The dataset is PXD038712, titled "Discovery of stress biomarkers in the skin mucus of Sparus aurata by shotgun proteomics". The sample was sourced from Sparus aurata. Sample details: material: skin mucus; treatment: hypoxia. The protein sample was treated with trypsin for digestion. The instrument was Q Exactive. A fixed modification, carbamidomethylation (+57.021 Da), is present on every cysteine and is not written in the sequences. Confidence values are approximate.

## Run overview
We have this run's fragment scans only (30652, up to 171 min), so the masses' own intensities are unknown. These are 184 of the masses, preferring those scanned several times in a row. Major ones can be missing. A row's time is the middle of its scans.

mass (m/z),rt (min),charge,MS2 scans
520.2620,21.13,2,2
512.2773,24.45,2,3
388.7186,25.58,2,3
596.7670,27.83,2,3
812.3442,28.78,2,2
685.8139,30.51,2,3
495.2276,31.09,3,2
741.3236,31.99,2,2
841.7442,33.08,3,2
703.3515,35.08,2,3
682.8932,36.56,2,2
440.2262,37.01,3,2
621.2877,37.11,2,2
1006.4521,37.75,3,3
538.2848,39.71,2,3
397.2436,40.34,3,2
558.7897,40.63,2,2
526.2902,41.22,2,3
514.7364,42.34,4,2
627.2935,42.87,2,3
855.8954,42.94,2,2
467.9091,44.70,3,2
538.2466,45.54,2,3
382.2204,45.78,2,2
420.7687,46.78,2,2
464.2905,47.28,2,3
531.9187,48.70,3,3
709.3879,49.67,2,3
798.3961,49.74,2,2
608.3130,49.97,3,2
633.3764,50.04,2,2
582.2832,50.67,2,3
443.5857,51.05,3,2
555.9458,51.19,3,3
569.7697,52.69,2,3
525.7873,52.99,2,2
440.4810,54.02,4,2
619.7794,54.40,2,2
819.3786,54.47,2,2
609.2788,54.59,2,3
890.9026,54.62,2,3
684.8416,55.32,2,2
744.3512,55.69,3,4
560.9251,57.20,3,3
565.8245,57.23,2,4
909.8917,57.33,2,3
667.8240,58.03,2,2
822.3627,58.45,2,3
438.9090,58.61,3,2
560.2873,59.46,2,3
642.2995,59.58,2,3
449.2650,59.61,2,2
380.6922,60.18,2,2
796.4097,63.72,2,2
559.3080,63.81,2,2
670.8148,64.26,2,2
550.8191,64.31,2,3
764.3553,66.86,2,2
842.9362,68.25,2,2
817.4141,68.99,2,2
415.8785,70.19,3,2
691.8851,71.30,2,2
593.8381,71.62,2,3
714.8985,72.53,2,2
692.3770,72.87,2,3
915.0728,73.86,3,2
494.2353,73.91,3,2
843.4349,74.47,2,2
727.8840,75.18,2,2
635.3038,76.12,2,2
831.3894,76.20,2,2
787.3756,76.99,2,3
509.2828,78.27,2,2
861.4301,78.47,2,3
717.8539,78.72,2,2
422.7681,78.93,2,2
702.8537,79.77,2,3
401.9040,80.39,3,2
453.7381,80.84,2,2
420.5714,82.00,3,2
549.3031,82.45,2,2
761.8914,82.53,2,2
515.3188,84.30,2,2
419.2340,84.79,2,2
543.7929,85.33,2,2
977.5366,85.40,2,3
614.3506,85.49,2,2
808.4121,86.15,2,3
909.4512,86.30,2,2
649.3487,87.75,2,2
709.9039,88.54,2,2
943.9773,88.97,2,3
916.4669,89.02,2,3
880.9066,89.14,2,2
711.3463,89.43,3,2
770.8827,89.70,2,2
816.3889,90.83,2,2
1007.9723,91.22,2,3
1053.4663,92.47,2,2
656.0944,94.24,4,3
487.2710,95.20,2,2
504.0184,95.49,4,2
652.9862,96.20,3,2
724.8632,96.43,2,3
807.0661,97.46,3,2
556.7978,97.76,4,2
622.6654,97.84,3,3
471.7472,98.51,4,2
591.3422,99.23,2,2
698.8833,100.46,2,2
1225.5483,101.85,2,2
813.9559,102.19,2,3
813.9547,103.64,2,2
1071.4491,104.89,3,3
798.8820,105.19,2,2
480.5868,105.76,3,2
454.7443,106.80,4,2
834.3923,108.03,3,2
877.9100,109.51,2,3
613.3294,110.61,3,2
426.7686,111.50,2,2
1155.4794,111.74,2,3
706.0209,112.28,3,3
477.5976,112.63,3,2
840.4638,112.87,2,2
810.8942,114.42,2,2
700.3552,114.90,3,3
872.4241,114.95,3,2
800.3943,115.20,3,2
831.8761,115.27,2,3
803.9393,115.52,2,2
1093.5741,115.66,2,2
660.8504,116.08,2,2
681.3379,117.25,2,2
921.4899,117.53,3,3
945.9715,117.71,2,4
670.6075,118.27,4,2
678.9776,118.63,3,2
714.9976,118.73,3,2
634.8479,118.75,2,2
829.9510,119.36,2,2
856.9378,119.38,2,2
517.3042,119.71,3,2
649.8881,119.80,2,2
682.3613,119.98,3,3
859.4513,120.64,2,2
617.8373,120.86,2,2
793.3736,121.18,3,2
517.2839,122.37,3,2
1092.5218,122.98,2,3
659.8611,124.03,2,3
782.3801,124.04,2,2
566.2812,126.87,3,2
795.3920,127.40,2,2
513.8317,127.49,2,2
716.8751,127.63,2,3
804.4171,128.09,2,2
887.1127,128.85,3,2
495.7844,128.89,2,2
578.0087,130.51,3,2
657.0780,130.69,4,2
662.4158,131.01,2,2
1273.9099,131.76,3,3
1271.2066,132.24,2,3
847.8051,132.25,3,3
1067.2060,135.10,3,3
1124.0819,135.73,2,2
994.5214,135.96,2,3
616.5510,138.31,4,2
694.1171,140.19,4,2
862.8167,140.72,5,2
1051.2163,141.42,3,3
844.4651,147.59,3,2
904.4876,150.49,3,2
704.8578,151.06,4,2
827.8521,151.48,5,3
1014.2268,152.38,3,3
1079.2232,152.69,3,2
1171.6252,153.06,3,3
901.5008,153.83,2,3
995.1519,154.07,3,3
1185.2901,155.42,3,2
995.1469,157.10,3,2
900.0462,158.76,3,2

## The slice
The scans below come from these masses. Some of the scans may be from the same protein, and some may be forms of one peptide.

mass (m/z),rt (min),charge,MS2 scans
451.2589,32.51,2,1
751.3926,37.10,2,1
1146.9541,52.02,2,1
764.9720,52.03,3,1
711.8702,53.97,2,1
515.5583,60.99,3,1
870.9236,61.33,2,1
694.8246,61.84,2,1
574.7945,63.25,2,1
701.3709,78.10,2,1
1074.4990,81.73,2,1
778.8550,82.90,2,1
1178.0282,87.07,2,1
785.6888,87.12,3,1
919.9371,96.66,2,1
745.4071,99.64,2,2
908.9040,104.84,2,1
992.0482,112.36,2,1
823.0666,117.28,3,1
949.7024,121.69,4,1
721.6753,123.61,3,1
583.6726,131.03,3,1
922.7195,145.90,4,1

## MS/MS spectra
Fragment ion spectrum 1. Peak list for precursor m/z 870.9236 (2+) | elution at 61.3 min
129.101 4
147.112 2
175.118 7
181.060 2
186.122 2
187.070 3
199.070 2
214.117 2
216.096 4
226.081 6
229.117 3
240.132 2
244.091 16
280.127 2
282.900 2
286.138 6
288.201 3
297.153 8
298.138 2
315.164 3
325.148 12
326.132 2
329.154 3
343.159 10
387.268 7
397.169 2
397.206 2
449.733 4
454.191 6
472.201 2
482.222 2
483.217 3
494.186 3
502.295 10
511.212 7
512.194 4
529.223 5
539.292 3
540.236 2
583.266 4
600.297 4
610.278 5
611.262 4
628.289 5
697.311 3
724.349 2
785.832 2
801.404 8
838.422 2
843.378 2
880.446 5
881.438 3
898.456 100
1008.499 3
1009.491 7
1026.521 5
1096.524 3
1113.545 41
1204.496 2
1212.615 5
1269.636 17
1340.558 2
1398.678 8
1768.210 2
Ranked matches: {"ENVEGVSQPPSDDVIR": 0.99}
Matched peaks:
* 898.456 = y8
* 1113.545 = y10
* 1269.636 = y12
* 244.091 = b2
* 325.148 = b3-H2O
* 343.159 = b3
* 502.295 = y4
* 1398.678 = y13
* 801.404 = y7
* 511.212 = b5-H2O
* 175.118 = y1
* 387.268 = y3
* 1009.491 = y9-NH3
* 286.138 = int(VEG)
* 226.081 = b2-H2O
* 454.191 = b4-H2O
* 1026.521 = y9
* 610.278 = b6-H2O
* 529.223 = b5
* 628.289 = b6
* 880.446 = y8-H2O
* 1212.615 = y11
* 611.262 = b6-NH3
* 512.194 = b5-NH3
* 600.297 = y5-NH3
* 449.733 = y8^2
* 216.096 = a2
* 881.438 = y8-NH3
* 315.164 = a3
* 229.117 = int(VE)
* 187.070 = int(EG)
* 288.201 = y2
* 697.311 = b7-H2O
* 1096.524 = y10-NH3
* 1008.499 = y9-H2O
* 214.117 = int(NV)
* 397.169 = int(PPSD)
* 186.122 = int(NV-CO)
* 472.201 = b4
* 843.378 = b8
* 326.132 = b3-NH3
Likely co-fragmented peptide: RGDPIPEGWGCDAQGK, 2+, precursor 871.90. Ions: y1 147.112, b3 329.154, b5 539.292, y11 1204.496, b12 1340.558

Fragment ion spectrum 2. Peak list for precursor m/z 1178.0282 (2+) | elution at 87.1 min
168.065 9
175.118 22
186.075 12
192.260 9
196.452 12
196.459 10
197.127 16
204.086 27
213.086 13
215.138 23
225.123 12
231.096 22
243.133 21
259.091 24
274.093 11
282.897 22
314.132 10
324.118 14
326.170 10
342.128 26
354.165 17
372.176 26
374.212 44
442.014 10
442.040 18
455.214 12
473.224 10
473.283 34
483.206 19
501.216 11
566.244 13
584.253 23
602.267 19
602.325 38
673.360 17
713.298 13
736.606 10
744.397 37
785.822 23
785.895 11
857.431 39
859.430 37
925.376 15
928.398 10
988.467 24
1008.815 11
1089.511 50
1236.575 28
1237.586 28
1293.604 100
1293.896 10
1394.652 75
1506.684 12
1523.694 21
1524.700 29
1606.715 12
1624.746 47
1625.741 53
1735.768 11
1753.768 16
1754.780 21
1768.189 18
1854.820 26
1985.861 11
Ranked matches: {"ELEETETETGFTEDAAEVQAR": 0.99}
Matched peaks:
* 1293.604 = y12
* 1394.652 = y13
* 1625.741 = y15 13C
* 1089.511 = y10
* 1624.746 = y15
* 374.212 = y3
* 602.325 = y5
* 859.430 = y8
* 744.397 = y7
* 473.283 = y4
* 1524.700 = y14 13C
* 1237.586 = y11 13C
* 1236.575 = y11
* 372.176 = b3
* 1854.820 = y17
* 988.467 = y9
* 259.091 = int(EE)
* 215.138 = a2
* 584.253 = b5-H2O
* 175.118 = y1
* 231.096 = int(ET)
* 243.133 = b2
* 1754.780 = y16 13C
* 1523.694 = y14
* 602.267 = b5
* 483.206 = b4-H2O
* 354.165 = b3-H2O
* 673.360 = y6
* 1753.768 = y16
* 213.086 = int(ET-H2O)
* 713.298 = b6-H2O
* 1606.715 = y15-H2O
* 1506.684 = y14-NH3
* 225.123 = b2-H2O
* 501.216 = b4
* 1735.768 = y16-H2O
* 473.224 = a4

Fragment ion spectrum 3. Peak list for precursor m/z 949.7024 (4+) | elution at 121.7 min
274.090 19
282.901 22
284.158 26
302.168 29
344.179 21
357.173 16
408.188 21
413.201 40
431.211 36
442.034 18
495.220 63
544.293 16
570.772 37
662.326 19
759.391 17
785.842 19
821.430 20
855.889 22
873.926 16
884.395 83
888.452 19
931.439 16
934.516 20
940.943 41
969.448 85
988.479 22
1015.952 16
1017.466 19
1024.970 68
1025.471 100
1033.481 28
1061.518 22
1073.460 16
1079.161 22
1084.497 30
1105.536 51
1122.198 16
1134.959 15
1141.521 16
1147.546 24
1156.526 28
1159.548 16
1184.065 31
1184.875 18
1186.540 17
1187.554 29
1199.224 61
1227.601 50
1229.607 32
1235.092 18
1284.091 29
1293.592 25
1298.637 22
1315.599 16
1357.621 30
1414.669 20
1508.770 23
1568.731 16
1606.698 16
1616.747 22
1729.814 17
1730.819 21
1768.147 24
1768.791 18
Ranked matches: {"SITELGGSSHLFGTDGGIQGLGGSATTHMSTQTISCTK picked at isotope +1": 0.70, "SITELGGSSHLFGTDGGIQ[+0.9840]GLGGSATTHMSTQTISCTK": 0.15}
Matched peaks for the first candidate:
* 1025.471 = y9
* 969.448 = b10
* 884.395 = y17^2
* 1024.970 = y20-NH3^2
* 495.220 = y4
* 940.943 = y18^2
* 413.201 = b4-H2O
* 431.211 = b4
* 1229.607 = b12
* 1084.497 = y33^3
* 302.168 = b3
* 1033.481 = y20^2
* 1156.526 = y10
* 284.158 = b3-H2O
* 1293.592 = y11
* 988.479 = y29^3
* 855.889 = y16^2
* 1616.747 = b17
* 1730.819 = b18 13C
* 344.179 = int(ITE)
* 408.188 = y3
* 1017.466 = y30^3
* 1729.814 = b18
* 357.173 = int(ELGG)
* 1122.198 = y34^3
* 544.293 = b5

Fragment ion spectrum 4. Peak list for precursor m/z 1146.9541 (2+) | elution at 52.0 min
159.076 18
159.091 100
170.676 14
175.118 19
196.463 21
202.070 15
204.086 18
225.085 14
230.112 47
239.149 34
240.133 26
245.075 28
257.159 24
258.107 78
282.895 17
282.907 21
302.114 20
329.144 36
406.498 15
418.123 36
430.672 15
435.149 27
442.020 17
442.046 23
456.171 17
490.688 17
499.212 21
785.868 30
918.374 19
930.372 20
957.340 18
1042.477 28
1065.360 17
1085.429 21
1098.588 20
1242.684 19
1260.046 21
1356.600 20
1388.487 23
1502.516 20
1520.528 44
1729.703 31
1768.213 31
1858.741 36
Ranked matches: {"ADAASTQKPGDGEGAEEDEWDD": 0.90}
Matched peaks:
* 159.091 = imm(W)
* 258.107 = b3
* 230.112 = a3
* 1520.528 = y14
* 1858.741 = b19
* 329.144 = b4
* 1729.703 = b18
* 1042.477 = b11
* 245.075 = int(ED)
* 435.149 = y3
* 257.159 = int(QK)
* 499.212 = b6-H2O
* 302.114 = int(WD)
* 1356.600 = b15
* 1502.516 = y14-H2O
* 159.076 = a2
* 456.171 = int(PGDGE)
* 1065.360 = y9

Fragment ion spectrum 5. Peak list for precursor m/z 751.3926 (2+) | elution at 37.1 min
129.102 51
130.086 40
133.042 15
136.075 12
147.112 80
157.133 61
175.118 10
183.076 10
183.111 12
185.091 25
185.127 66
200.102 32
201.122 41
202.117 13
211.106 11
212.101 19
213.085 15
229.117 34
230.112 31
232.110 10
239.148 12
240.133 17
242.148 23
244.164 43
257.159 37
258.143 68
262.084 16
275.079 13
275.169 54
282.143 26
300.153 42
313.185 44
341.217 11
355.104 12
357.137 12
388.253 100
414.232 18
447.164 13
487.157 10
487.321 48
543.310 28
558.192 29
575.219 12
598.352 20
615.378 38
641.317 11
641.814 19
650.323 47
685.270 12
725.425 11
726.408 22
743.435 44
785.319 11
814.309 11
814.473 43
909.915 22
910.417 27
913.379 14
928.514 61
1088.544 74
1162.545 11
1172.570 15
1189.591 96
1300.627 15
Ranked matches: {"LAQTCNAQQVLQK": 0.99}
Matched peaks:
* 388.253 = y3
* 1189.591 = y10
* 147.112 = y1
* 1088.544 = y9
* 258.143 = y2-NH3
* 185.127 = b2
* 157.133 = a2
* 928.514 = y8
* 275.169 = y2
* 129.102 = y1-H2O
* 487.321 = y4
* 650.323 = y11-H2O^2
* 313.185 = b3
* 743.435 = y6
* 814.473 = y7
* 130.086 = y1-NH3
* 615.378 = y5
* 257.159 = y2-H2O
* 200.102 = int(AQ)
* 230.112 = int(QT)
* 242.148 = int(LQ)
* 726.408 = y6-NH3
* 598.352 = y5-NH3
* 212.101 = int(QT-H2O)
* 414.232 = b4
* 262.084 = int(TC)
* 133.042 = imm(C(cam))
* 1172.570 = y10-NH3
* 1300.627 = y11-NH3
* 447.164 = int(TCNA)
* 202.117 = int(QT-CO)
* 275.079 = int(CN)
* 341.217 = int(QVL)

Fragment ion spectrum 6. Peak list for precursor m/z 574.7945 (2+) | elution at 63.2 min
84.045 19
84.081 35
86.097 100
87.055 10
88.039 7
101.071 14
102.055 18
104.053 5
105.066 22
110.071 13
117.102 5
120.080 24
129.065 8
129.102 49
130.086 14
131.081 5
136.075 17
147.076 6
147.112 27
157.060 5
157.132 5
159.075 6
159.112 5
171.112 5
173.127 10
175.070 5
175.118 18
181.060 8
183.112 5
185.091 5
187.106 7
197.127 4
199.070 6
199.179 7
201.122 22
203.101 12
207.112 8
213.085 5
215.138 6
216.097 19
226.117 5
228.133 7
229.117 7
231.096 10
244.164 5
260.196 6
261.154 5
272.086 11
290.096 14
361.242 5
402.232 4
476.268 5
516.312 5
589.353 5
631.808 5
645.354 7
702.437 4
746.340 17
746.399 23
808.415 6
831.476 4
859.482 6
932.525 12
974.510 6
Ranked matches: {"SSDITEEVLR": 0.99}
Matched peaks:
* 86.097 = imm(L/I)
* 746.399 = y6
* 84.045 = imm(E-H2O)
* 102.055 = imm(E)
* 175.118 = y1
* 290.096 = b3
* 272.086 = b3-H2O
* 88.039 = imm(D)
* 645.354 = y5
* 974.510 = y8
* 147.076 = a2
* 859.482 = y7
* 516.312 = y4
* 157.060 = b2-H2O
* 175.070 = b2

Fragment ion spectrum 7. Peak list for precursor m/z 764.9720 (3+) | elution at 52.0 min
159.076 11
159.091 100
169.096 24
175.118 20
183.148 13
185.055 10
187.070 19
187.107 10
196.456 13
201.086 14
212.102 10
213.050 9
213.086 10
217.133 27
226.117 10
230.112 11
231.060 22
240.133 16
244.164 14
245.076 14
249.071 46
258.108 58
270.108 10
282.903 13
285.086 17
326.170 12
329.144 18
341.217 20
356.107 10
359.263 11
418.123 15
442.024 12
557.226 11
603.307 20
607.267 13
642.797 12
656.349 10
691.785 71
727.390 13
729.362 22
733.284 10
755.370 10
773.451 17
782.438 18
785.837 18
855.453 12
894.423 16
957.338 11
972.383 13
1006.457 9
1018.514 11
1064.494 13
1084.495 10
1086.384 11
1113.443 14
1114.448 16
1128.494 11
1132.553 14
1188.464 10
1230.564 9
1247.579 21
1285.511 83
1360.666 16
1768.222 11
Ranked matches: {"ADAASTQKPGDGEGAEEDEWDD": 0.60}
Matched peaks:
* 159.091 = imm(W)
* 258.108 = b3
* 249.071 = y2
* 231.060 = y2-H2O
* 187.070 = b2
* 329.144 = b4
* 159.076 = a2
* 230.112 = a3
* 270.108 = int(PGD)
* 755.370 = b8-H2O

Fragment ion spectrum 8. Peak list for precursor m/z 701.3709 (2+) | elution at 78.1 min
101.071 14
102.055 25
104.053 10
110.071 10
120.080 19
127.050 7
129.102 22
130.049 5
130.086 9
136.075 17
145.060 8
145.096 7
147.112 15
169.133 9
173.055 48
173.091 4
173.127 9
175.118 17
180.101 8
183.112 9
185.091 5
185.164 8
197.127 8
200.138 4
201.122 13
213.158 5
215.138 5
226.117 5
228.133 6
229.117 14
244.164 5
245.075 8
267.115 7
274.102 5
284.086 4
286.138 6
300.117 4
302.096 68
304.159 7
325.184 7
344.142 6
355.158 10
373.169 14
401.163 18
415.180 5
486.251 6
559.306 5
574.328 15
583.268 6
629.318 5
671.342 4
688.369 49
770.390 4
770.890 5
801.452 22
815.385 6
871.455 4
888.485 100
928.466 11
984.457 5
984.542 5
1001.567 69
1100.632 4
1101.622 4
Ranked matches: {"GDEVLSINGQTLR": 0.99}
Matched peaks:
* 888.485 = y8
* 1001.567 = y9
* 302.096 = b3
* 688.369 = y6
* 173.055 = b2
* 102.055 = imm(E)
* 801.452 = y7
* 401.163 = b4
* 175.118 = y1
* 574.328 = y5
* 101.071 = imm(Q)
* 229.117 = int(EV)
* 373.169 = a4
* 201.122 = int(LS)
* 173.127 = int(LS-CO)
* 183.112 = int(LS-H2O)
* 145.060 = a2
* 185.164 = int(VL-CO)
* 245.075 = int(DE)
* 197.127 = int(TL-H2O)
* 228.133 = int(IN)
* 344.142 = int(DEV)
* 583.268 = b6-H2O
* 215.138 = int(TL)
* 213.158 = int(VL)
* 984.542 = y9-NH3
* 274.102 = a3
* 671.342 = y6-NH3
* 200.138 = int(IN-CO)
* 1100.632 = y10
* 284.086 = b3-H2O
* 871.455 = y8-NH3

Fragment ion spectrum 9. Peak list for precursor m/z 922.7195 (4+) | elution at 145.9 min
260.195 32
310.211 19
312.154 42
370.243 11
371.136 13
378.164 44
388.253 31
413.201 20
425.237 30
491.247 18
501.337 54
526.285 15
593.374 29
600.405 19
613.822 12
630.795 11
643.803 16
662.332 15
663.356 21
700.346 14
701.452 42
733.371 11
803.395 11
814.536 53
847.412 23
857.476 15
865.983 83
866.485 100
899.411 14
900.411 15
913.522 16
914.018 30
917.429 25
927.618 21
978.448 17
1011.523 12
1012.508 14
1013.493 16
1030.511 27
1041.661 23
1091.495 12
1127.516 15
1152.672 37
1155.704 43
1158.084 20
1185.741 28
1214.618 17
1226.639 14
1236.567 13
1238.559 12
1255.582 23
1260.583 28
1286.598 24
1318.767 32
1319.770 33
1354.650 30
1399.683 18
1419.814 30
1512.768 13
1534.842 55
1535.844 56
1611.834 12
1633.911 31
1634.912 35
Ranked matches: {"MLNEDELRDAVLLVFANKQDLPNAMNAAEVTDK": 0.90}
Matched peaks:
* 1260.583 = y12
* 1286.598 = b11
* 847.412 = y8
* 1158.084 = b20^2
* 1399.683 = b12
* 978.448 = y9
* 1214.618 = b21^2
* 643.803 = b11^2
* 662.332 = y6
* 700.346 = b12^2
* 1512.768 = b13
* 1611.834 = b14
* 630.795 = y12^2
* 733.371 = y7

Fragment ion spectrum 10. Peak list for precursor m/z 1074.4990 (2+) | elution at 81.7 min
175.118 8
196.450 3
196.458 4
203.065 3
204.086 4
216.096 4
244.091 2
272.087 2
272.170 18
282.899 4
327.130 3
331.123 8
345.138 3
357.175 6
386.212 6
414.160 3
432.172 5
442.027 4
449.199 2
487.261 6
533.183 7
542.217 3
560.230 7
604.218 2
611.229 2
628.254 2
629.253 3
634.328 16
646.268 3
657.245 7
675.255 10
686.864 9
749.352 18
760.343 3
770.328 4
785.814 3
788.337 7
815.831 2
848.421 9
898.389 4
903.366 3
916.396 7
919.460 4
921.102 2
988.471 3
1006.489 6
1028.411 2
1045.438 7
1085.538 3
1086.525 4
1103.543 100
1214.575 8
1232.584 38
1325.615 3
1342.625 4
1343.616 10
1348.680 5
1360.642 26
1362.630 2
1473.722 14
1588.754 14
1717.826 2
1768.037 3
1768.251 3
Ranked matches: {"AASDSQDLQEPSAVDFTNPR": 0.99}
Matched peaks:
* 1103.543 = y10
* 1232.584 = y11
* 1360.642 = y12
* 272.170 = y2
* 749.352 = y6
* 634.328 = y5
* 1588.754 = y14
* 1473.722 = y13
* 675.255 = b7
* 1343.616 = y12-NH3
* 848.421 = y7
* 331.123 = int(DSQ)
* 1214.575 = y11-H2O
* 175.118 = y1
* 788.337 = b8
* 657.245 = b7-H2O
* 560.230 = b6
* 1045.438 = b10
* 916.396 = b9
* 357.175 = int(QDL)
* 487.261 = y4
* 386.212 = y3
* 1006.489 = y9
* 432.172 = b5
* 919.460 = y8
* 1342.625 = y12-H2O
* 216.096 = int(SQ)
* 1086.525 = y10-NH3
* 770.328 = b8-H2O
* 898.389 = b9-H2O
* 414.160 = b5-H2O
* 345.138 = b4
* 203.065 = int(SD)
* 1085.538 = y10-H2O
* 542.217 = b6-H2O
* 327.130 = b4-H2O
* 988.471 = y9-H2O
* 760.343 = a8
* 1028.411 = b10-NH3
* 244.091 = int(QD)

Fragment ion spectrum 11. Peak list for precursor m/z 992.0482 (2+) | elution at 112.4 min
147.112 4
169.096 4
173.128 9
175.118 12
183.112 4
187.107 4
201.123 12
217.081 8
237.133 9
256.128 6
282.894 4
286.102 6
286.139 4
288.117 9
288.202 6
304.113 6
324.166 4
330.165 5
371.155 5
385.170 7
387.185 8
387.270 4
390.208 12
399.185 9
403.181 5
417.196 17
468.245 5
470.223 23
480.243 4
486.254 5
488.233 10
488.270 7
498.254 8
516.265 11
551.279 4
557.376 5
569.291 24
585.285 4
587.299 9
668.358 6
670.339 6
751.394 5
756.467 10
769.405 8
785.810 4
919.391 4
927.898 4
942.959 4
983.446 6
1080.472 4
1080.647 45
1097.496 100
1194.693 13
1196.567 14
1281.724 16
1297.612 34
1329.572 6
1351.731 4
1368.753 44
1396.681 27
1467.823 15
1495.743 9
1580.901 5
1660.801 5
Ranked matches: {"VSSELVSSNPNLAQGLVLR": 0.99}
Matched peaks:
* 1080.647 = y10
* 1368.753 = y13
* 1281.724 = y12
* 1467.823 = y14
* 1194.693 = y11
* 175.118 = y1
* 516.265 = b5
* 756.467 = y7
* 217.081 = int(SE)
* 498.254 = b5-H2O
* 385.170 = b4-H2O
* 488.270 = a5
* 304.113 = int(SSE)
* 256.128 = b3-H2O
* 288.202 = y2
* 286.102 = int(SSE-H2O)
* 330.165 = int(SEL)
* 557.376 = y5
* 1580.901 = y15
* 403.181 = b4
* 1351.731 = y13-NH3
* 187.107 = b2
* 169.096 = b2-H2O
* 387.270 = y3
Likely co-fragmented peptide: TVTDAVVTVPAYFNDSQR, 2+, precursor 991.99. Ions: b2 201.123, y3 390.208, b4 417.196, b5 488.233, b6 587.299, y9 1097.496, y10 1196.567, y11 1297.612, y12 1396.681, y13 1495.743

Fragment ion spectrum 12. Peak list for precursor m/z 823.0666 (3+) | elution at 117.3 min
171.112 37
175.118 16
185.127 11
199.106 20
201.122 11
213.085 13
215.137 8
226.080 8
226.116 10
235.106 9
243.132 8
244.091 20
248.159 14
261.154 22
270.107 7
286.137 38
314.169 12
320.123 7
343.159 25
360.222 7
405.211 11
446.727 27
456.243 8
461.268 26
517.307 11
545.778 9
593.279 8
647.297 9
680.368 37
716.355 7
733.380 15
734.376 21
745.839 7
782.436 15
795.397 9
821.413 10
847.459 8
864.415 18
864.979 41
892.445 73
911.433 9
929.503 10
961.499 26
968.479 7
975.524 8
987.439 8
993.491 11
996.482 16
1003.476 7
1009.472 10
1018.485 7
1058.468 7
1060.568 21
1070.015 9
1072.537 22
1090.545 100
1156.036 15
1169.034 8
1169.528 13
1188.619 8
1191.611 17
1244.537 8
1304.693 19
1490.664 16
Ranked matches: {"IGDFGLVTRDDDDALMDR[+0.9840]TVNK": 0.40}
Matched peaks:
* 286.137 = b3
* 171.112 = b2
* 461.268 = y4
* 261.154 = y2
* 864.415 = y7
* 1490.664 = b14
* 733.380 = y6
* 1169.528 = y21-NH3^2 13C
* 1009.472 = y18-NH3^2
* 1169.034 = y21-NH3^2
* 745.839 = b14^2
* 360.222 = y3
* 716.355 = y6-NH3

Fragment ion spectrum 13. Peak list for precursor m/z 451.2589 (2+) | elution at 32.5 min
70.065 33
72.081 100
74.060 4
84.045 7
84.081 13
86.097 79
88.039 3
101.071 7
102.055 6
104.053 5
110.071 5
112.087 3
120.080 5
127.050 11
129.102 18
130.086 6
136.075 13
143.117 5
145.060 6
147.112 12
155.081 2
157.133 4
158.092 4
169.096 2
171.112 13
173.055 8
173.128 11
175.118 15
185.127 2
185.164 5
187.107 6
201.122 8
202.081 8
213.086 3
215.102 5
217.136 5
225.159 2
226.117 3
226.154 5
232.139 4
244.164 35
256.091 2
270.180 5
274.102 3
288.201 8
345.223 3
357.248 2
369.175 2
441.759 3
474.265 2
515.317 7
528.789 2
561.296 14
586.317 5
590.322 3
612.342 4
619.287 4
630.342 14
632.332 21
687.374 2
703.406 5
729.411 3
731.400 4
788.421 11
Ranked matches: {"LGVASEVAR": 0.99}
Matched peaks:
* 72.081 = imm(V)
* 86.097 = imm(L/I)
* 632.332 = y6
* 175.118 = y1
* 561.296 = y5
* 171.112 = b2
* 788.421 = y8
* 84.045 = imm(E-H2O)
* 102.055 = imm(E)
* 143.117 = a2
* 270.180 = b3
* 731.400 = y7
* 158.092 = y1-NH3
* 345.223 = y3
* 112.087 = imm(R-NH3)
* 474.265 = y4
Likely co-fragmented peptide: GDVDASLPK, 2+, precursor 451.23. Ions: y1 147.112, b2 173.055, y2 244.164, y3 357.248, y5 515.317, y6 630.342, y7 729.411

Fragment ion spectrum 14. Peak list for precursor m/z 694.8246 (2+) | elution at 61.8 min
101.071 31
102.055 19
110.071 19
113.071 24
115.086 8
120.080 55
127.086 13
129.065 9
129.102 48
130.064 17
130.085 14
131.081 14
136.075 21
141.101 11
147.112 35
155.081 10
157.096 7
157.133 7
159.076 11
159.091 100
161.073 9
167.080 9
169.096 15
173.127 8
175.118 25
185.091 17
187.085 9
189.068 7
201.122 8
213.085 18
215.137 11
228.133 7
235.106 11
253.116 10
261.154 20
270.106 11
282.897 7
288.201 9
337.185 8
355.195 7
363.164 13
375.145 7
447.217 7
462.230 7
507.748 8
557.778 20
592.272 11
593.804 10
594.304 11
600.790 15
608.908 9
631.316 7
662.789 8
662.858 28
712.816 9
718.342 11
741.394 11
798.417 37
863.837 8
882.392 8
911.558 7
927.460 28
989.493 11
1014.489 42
Ranked matches: {"GMWSEGGGTHTIR": 0.99}
Matched peaks:
* 159.091 = imm(W)
* 1014.489 = y10
* 798.417 = y8
* 927.460 = y9
* 175.118 = y1
* 102.055 = imm(E)
* 110.071 = imm(H)
* 600.790 = y11^2
* 592.272 = y11-NH3^2
* 741.394 = y7
* 161.073 = a2
* 288.201 = y2
* 507.748 = y10^2
* 375.145 = b3
* 189.068 = b2

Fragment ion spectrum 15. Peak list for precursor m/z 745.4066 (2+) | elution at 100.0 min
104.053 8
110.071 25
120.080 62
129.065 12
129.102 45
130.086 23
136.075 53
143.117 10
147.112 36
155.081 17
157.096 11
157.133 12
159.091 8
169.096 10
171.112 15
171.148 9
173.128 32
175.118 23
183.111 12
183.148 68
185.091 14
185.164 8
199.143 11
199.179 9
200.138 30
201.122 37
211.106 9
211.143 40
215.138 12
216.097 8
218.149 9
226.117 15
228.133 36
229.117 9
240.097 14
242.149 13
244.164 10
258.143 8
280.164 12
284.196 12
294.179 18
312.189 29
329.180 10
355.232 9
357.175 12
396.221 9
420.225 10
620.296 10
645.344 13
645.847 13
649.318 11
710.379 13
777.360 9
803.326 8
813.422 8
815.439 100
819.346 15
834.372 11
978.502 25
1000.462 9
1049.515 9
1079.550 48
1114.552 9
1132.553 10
Ranked matches: {"LSPITYPQGLAMAK": 0.99}
Matched peaks:
* 815.439 = y8
* 136.075 = imm(Y)
* 1079.550 = y10
* 129.102 = y1-H2O
* 201.122 = b2
* 147.112 = y1
* 173.128 = a2
* 200.138 = y2-H2O
* 312.189 = int(PIT)
* 978.502 = y9
* 130.086 = y1-NH3
* 294.179 = int(PIT-H2O)
* 645.847 = y12^2 13C
* 645.344 = y12^2
* 242.149 = int(GLA)
* 183.111 = b2-H2O
* 280.164 = b3-H2O
* 420.225 = y4
* 218.149 = y2
* 396.221 = int(PQGL)
* 104.053 = imm(M)

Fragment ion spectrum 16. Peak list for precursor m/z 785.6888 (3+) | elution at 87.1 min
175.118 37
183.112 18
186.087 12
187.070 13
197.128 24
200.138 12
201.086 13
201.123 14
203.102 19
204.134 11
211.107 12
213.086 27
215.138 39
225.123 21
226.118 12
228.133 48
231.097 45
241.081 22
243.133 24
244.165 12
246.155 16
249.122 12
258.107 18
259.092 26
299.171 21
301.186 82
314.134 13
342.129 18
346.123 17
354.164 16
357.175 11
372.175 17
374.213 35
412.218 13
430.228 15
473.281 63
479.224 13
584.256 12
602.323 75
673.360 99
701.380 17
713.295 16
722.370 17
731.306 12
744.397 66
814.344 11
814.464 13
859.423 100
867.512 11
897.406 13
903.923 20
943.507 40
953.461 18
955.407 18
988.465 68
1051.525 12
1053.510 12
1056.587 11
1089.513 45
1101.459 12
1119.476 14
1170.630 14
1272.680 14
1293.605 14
Same neutral mass as scan 2, in a different charge state and at about the same time. Recurring here: scan 2's y4, y5, y6, y7, y8, y9, y10 and y12.
Ranked matches: {"ELEETETETGFTEDAAEVQAR": 0.99}
Matched peaks:
* 859.423 = y8
* 673.360 = y6
* 602.323 = y5
* 988.465 = y9
* 744.397 = y7
* 473.281 = y4
* 228.133 = int(VQ)
* 1089.513 = y10
* 231.097 = int(ET)
* 215.138 = a2
* 175.118 = y1
* 374.213 = y3
* 213.086 = int(ET-H2O)
* 259.092 = int(EE)
* 243.133 = b2
* 241.081 = int(EE-H2O)
* 225.123 = b2-H2O
* 299.171 = int(VQA)
* 203.102 = int(ET-CO)
* 258.107 = int(DAA)
* 346.123 = int(TED)
* 372.175 = b3
* 713.295 = b6-H2O
* 354.164 = b3-H2O
* 246.155 = y2
* 1293.605 = y12
* 187.070 = int(DA)
* 201.086 = int(AE)
* 1101.459 = b10-H2O
* 731.306 = b6
* 249.122 = int(FT)
* 200.138 = int(VQ-CO)
* 584.256 = b5-H2O
* 814.344 = b7-H2O
* 357.175 = int(EVQ)

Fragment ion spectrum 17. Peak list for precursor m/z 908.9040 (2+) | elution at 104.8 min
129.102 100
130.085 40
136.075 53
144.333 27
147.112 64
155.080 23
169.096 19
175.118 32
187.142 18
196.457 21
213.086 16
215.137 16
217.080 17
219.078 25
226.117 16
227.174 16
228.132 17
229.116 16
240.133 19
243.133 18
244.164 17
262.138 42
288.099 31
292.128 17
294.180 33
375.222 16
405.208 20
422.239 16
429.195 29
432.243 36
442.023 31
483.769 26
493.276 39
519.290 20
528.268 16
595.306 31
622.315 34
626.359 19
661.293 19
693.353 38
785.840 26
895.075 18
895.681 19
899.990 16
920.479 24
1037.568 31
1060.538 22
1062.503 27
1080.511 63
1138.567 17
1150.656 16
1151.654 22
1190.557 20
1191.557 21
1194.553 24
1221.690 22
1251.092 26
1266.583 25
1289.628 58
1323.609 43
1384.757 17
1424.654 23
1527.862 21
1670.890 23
Ranked matches: {"MSSSTGWCNLAEAQFK": 0.99}
Matched peaks:
* 129.102 = y1-H2O
* 147.112 = y1
* 1080.511 = y9
* 1323.609 = y11
* 130.085 = y1-NH3
* 493.276 = y4
* 693.353 = y6
* 622.315 = y5
* 294.180 = y2
* 288.099 = b3-H2O
* 1062.503 = y9-H2O
* 1266.583 = y10
* 219.078 = b2
* 920.479 = y8
* 1424.654 = y12
* 405.208 = y3-NH3
* 422.239 = y3

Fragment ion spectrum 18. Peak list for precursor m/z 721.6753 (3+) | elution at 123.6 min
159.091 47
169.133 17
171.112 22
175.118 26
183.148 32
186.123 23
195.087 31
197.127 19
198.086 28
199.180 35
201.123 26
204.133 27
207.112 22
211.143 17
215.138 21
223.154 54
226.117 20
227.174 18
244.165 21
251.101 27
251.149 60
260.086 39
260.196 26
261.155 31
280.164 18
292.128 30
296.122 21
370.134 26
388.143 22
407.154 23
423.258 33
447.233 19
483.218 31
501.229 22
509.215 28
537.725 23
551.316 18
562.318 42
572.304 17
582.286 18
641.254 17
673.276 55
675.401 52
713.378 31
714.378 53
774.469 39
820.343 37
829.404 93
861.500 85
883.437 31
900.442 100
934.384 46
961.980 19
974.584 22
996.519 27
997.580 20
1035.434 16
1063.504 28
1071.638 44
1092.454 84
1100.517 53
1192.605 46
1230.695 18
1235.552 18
Ranked matches: {"VN[+0.9840]GNTILGASGDYADYQYLK": 0.75, "VNGN[+0.9840]TILGASGDYADYQYLK": 0.10}
Matched peaks for the first candidate:
* 900.442 = y7
* 829.404 = y6
* 1100.517 = b12
* 714.378 = y5
* 260.086 = int(SGD)
* 423.258 = y3
* 713.378 = b7
* 1063.504 = y8
* 260.196 = y2
* 407.154 = int(DYQ)
* 388.143 = int(N[+0.9840]GNT)
* 582.286 = b6-H2O
* 551.316 = y4
* 1235.552 = y10

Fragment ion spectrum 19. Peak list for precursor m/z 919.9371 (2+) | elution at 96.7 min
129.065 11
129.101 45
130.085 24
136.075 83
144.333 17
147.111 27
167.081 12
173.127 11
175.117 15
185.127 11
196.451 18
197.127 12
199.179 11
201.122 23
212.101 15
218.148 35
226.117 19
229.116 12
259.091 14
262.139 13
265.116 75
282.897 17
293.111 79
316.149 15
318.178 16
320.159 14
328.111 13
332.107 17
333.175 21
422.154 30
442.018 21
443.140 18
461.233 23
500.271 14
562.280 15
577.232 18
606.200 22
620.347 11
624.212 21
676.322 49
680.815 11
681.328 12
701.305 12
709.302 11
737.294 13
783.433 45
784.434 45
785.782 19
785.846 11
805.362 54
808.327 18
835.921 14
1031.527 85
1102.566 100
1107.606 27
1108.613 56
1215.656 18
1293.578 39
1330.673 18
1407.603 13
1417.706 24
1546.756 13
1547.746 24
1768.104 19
Ranked matches: {"YEESDIALLENTGADAK": 0.99}
Matched peaks:
* 1102.566 = y11
* 1031.527 = y10
* 136.075 = imm(Y)
* 293.111 = b2
* 265.116 = a2
* 805.362 = y8
* 676.322 = y7
* 129.101 = y1-H2O
* 218.148 = y2
* 422.154 = b3
* 147.111 = y1
* 1417.706 = y14
* 130.085 = y1-NH3
* 201.122 = y2-NH3
* 461.233 = y5
* 606.200 = b5-H2O
* 624.212 = b5
* 333.175 = y3
* 1215.656 = y12
* 1330.673 = y13
* 808.327 = b7
* 332.107 = int(ESD)
* 562.280 = y6
* 316.149 = y3-NH3
* 259.091 = int(EE)
* 737.294 = b6
* 1546.756 = y15
* 229.116 = int(DI)
* 129.065 = int(GA)
* 185.127 = int(IA)
* 709.302 = a6

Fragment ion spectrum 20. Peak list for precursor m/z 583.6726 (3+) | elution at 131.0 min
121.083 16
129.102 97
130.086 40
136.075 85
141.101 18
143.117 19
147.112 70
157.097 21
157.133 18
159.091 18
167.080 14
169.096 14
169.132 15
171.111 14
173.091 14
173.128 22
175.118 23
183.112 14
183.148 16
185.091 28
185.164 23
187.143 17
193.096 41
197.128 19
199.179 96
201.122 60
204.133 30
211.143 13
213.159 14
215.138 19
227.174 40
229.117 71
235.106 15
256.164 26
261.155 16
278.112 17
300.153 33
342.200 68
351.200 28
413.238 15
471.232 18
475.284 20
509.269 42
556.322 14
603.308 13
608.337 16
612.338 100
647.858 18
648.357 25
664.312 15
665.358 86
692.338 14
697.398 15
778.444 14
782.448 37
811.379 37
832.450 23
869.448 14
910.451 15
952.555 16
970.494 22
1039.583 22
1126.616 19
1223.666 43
Ranked matches: {"LLDLAPSSGLGHLGLGTK": 0.90}
Matched peaks:
* 612.338 = y13^2
* 129.102 = y1-H2O
* 199.179 = a2
* 147.112 = y1
* 342.200 = b3
* 201.122 = y4-NH3^2
* 1223.666 = y13
* 227.174 = b2
* 130.086 = y1-NH3
* 782.448 = y8
* 300.153 = int(DLA)
* 648.357 = y14^2 13C
* 1039.583 = y11
* 475.284 = y5
* 1126.616 = y12
* 647.858 = y14^2
* 952.555 = y10
* 413.238 = int(LDLA)
Likely co-fragmented peptide: IGHYILGDTLGVGTFGK, 3+, precursor 583.32. Ions: b2 171.111, y2 204.133, y3 351.200, b4 471.232, y5 509.269, y6 608.337, y7 665.358, b6 697.398, y8 778.444, b8 869.448, b9 970.494

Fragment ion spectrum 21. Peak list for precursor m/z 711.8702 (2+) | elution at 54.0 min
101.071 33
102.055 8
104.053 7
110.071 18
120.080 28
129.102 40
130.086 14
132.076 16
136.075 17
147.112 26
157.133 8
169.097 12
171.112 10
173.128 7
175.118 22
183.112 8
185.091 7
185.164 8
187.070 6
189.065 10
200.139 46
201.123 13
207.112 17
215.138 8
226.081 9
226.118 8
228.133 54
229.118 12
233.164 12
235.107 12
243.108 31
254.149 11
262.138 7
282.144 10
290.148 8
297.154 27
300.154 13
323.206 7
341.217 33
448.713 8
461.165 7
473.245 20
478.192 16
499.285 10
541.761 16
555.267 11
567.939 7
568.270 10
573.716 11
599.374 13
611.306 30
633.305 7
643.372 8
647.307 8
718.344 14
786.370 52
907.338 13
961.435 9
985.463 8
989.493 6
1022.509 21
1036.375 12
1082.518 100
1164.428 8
Ranked matches: {"NLIPAQPSEPGSGR": 0.90}
Matched peaks:
* 1082.518 = y11
* 228.133 = b2
* 786.370 = y8
* 200.139 = a2
* 341.217 = b3
* 101.071 = imm(Q)
* 297.154 = int(PAQ)
* 175.118 = y1
* 473.245 = y5
* 541.761 = y11^2
* 985.463 = y10
* 102.055 = imm(E)
* 448.713 = y9-H2O^2
* 323.206 = b3-H2O

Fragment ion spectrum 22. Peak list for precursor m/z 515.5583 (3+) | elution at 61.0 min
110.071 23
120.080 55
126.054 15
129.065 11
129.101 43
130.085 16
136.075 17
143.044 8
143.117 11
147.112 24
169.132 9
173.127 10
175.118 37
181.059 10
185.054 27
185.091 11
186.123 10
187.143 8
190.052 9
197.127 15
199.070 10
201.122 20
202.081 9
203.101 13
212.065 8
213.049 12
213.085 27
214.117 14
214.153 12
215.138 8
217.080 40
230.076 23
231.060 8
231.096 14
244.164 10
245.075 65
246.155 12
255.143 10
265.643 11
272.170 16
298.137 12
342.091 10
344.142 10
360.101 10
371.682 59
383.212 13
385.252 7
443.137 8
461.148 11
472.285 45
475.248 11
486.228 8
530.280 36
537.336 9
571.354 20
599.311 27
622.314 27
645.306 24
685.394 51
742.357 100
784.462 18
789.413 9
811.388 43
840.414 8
Ranked matches: {"DNTEDDIPDFHAR": 0.99}
Matched peaks:
* 742.357 = y6
* 371.682 = y6^2
* 120.080 = imm(F)
* 175.118 = y1
* 530.280 = y4
* 645.306 = y5
* 110.071 = imm(H)
* 230.076 = b2
* 383.212 = y3
* 213.049 = b2-NH3
* 246.155 = y2
* 461.148 = int(TEDD)
* 265.643 = y4^2
* 342.091 = int(EDD-H2O)
* 360.101 = int(EDD)
* 344.142 = int(DDI)
* 202.081 = a2
* 212.065 = b2-H2O
* 443.137 = b4-NH3

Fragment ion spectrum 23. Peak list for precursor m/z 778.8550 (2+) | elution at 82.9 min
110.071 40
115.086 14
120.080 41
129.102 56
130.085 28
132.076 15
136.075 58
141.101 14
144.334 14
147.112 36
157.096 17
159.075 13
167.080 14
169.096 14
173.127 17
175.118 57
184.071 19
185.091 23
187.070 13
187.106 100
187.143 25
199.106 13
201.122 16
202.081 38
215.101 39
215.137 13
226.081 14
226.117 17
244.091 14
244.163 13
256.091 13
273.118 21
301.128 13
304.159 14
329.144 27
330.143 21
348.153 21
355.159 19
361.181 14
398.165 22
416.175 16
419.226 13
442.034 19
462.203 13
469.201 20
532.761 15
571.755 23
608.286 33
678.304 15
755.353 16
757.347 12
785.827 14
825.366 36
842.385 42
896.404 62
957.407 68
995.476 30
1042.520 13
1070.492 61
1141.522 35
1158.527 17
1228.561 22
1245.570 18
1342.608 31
Ranked matches: {"DVNSALDSFGSSTEK": 0.99}
Matched peaks:
* 187.106 = a2
* 957.407 = y9
* 1070.492 = y10
* 129.102 = y1-H2O
* 842.385 = y8
* 120.080 = imm(F)
* 215.101 = b2
* 202.081 = int(NS)
* 147.112 = y1
* 1141.522 = y11
* 608.286 = y6
* 1342.608 = y13
* 130.085 = y1-NH3
* 329.144 = b3
* 398.165 = b4-H2O
* 1228.561 = y12
* 273.118 = int(NSA)
* 469.201 = b5-H2O
* 184.071 = int(NS-H2O)
* 416.175 = b4
* 755.353 = y7
* 159.075 = int(SA)

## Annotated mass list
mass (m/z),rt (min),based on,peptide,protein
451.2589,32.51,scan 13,LGVASEVAR,CDC5L
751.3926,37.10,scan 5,LAQTCNAQQVLQK,Eukaryotic translation initiation factor 2-alpha kinase 2 (A0A671VI25)
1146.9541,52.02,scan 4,ADAASTQKPGDGEGAEEDEWDD,ARPIN
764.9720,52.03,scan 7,ADAASTQKPGDGEGAEEDEWDD (uncertain),"ARPIN, if the peptide is right"
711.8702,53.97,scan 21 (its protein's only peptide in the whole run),NLIPAQPSEPGSGR,SAP130 (rests on one peptide)
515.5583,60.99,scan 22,DNTEDDIPDFHAR,fga
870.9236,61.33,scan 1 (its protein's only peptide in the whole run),ENVEGVSQPPSDDVIR,ITPK1 (rests on one peptide)
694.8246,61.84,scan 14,GMWSEGGGTHTIR,SND1
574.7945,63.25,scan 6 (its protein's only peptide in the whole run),SSDITEEVLR,MBD2 (rests on one peptide)
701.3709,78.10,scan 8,GDEVLSINGQTLR,IL16
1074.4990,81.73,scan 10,AASDSQDLQEPSAVDFTNPR,IL16
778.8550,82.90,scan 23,DVNSALDSFGSSTEK,SETD3
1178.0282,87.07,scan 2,ELEETETETGFTEDAAEVQAR,CDC5L
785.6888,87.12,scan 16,ELEETETETGFTEDAAEVQAR,CDC5L
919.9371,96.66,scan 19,YEESDIALLENTGADAK,SETD3
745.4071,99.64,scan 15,LSPITYPQGLAMAK,RAC1
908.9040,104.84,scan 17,MSSSTGWCNLAEAQFK,SKIC3
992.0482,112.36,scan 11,VSSELVSSNPNLAQGLVLR,SKIC3
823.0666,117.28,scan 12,IGDFGLVTRDDDDALMDR[+0.9840]TVNK (only a guess),"Eukaryotic translation initiation factor 2-alpha kinase 2 (A0A671VI25), if the peptide is right"
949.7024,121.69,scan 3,SITELGGSSHLFGTDGGIQGLGGSATTHMSTQTISCTK picked at isotope +1 (uncertain),"fga, if the peptide is right"
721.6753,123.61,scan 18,VN[+0.9840]GNTILGASGDYADYQYLK (site uncertain),Proteasome subunit beta type-4 (A0A024CHG3)
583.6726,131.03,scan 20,LLDLAPSSGLGHLGLGTK,SKIC3
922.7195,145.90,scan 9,MLNEDELRDAVLLVFANKQDLPNAMNAAEVTDK,a variant or close relative of arf2a

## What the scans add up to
- Scans 2, 13 and 16: 2 peptides of Cell division cycle 5-like protein (CDC5L, A0A671VPG4). These scans cover residues 313-321 and 505-525 of its 812 residues.
- Scans 8 and 10: 2 peptides of Interleukin 16 (IL16, A0A671TQB0). These scans cover residues 1291-1310 and 1434-1446 of its 1590 residues.
- Scans 11, 17 and 20: 3 peptides of SKI3 subunit of superkiller complex (SKIC3, A0A671Y6Z5). These scans cover residues 266-283, 304-319 and 404-422 of its 1570 residues.
- Scans 19 and 23: 2 peptides of protein-histidine N-methyltransferase (SETD3, A0A671XGC4). These scans cover residues 502-518 and 569-583 of its 605 residues.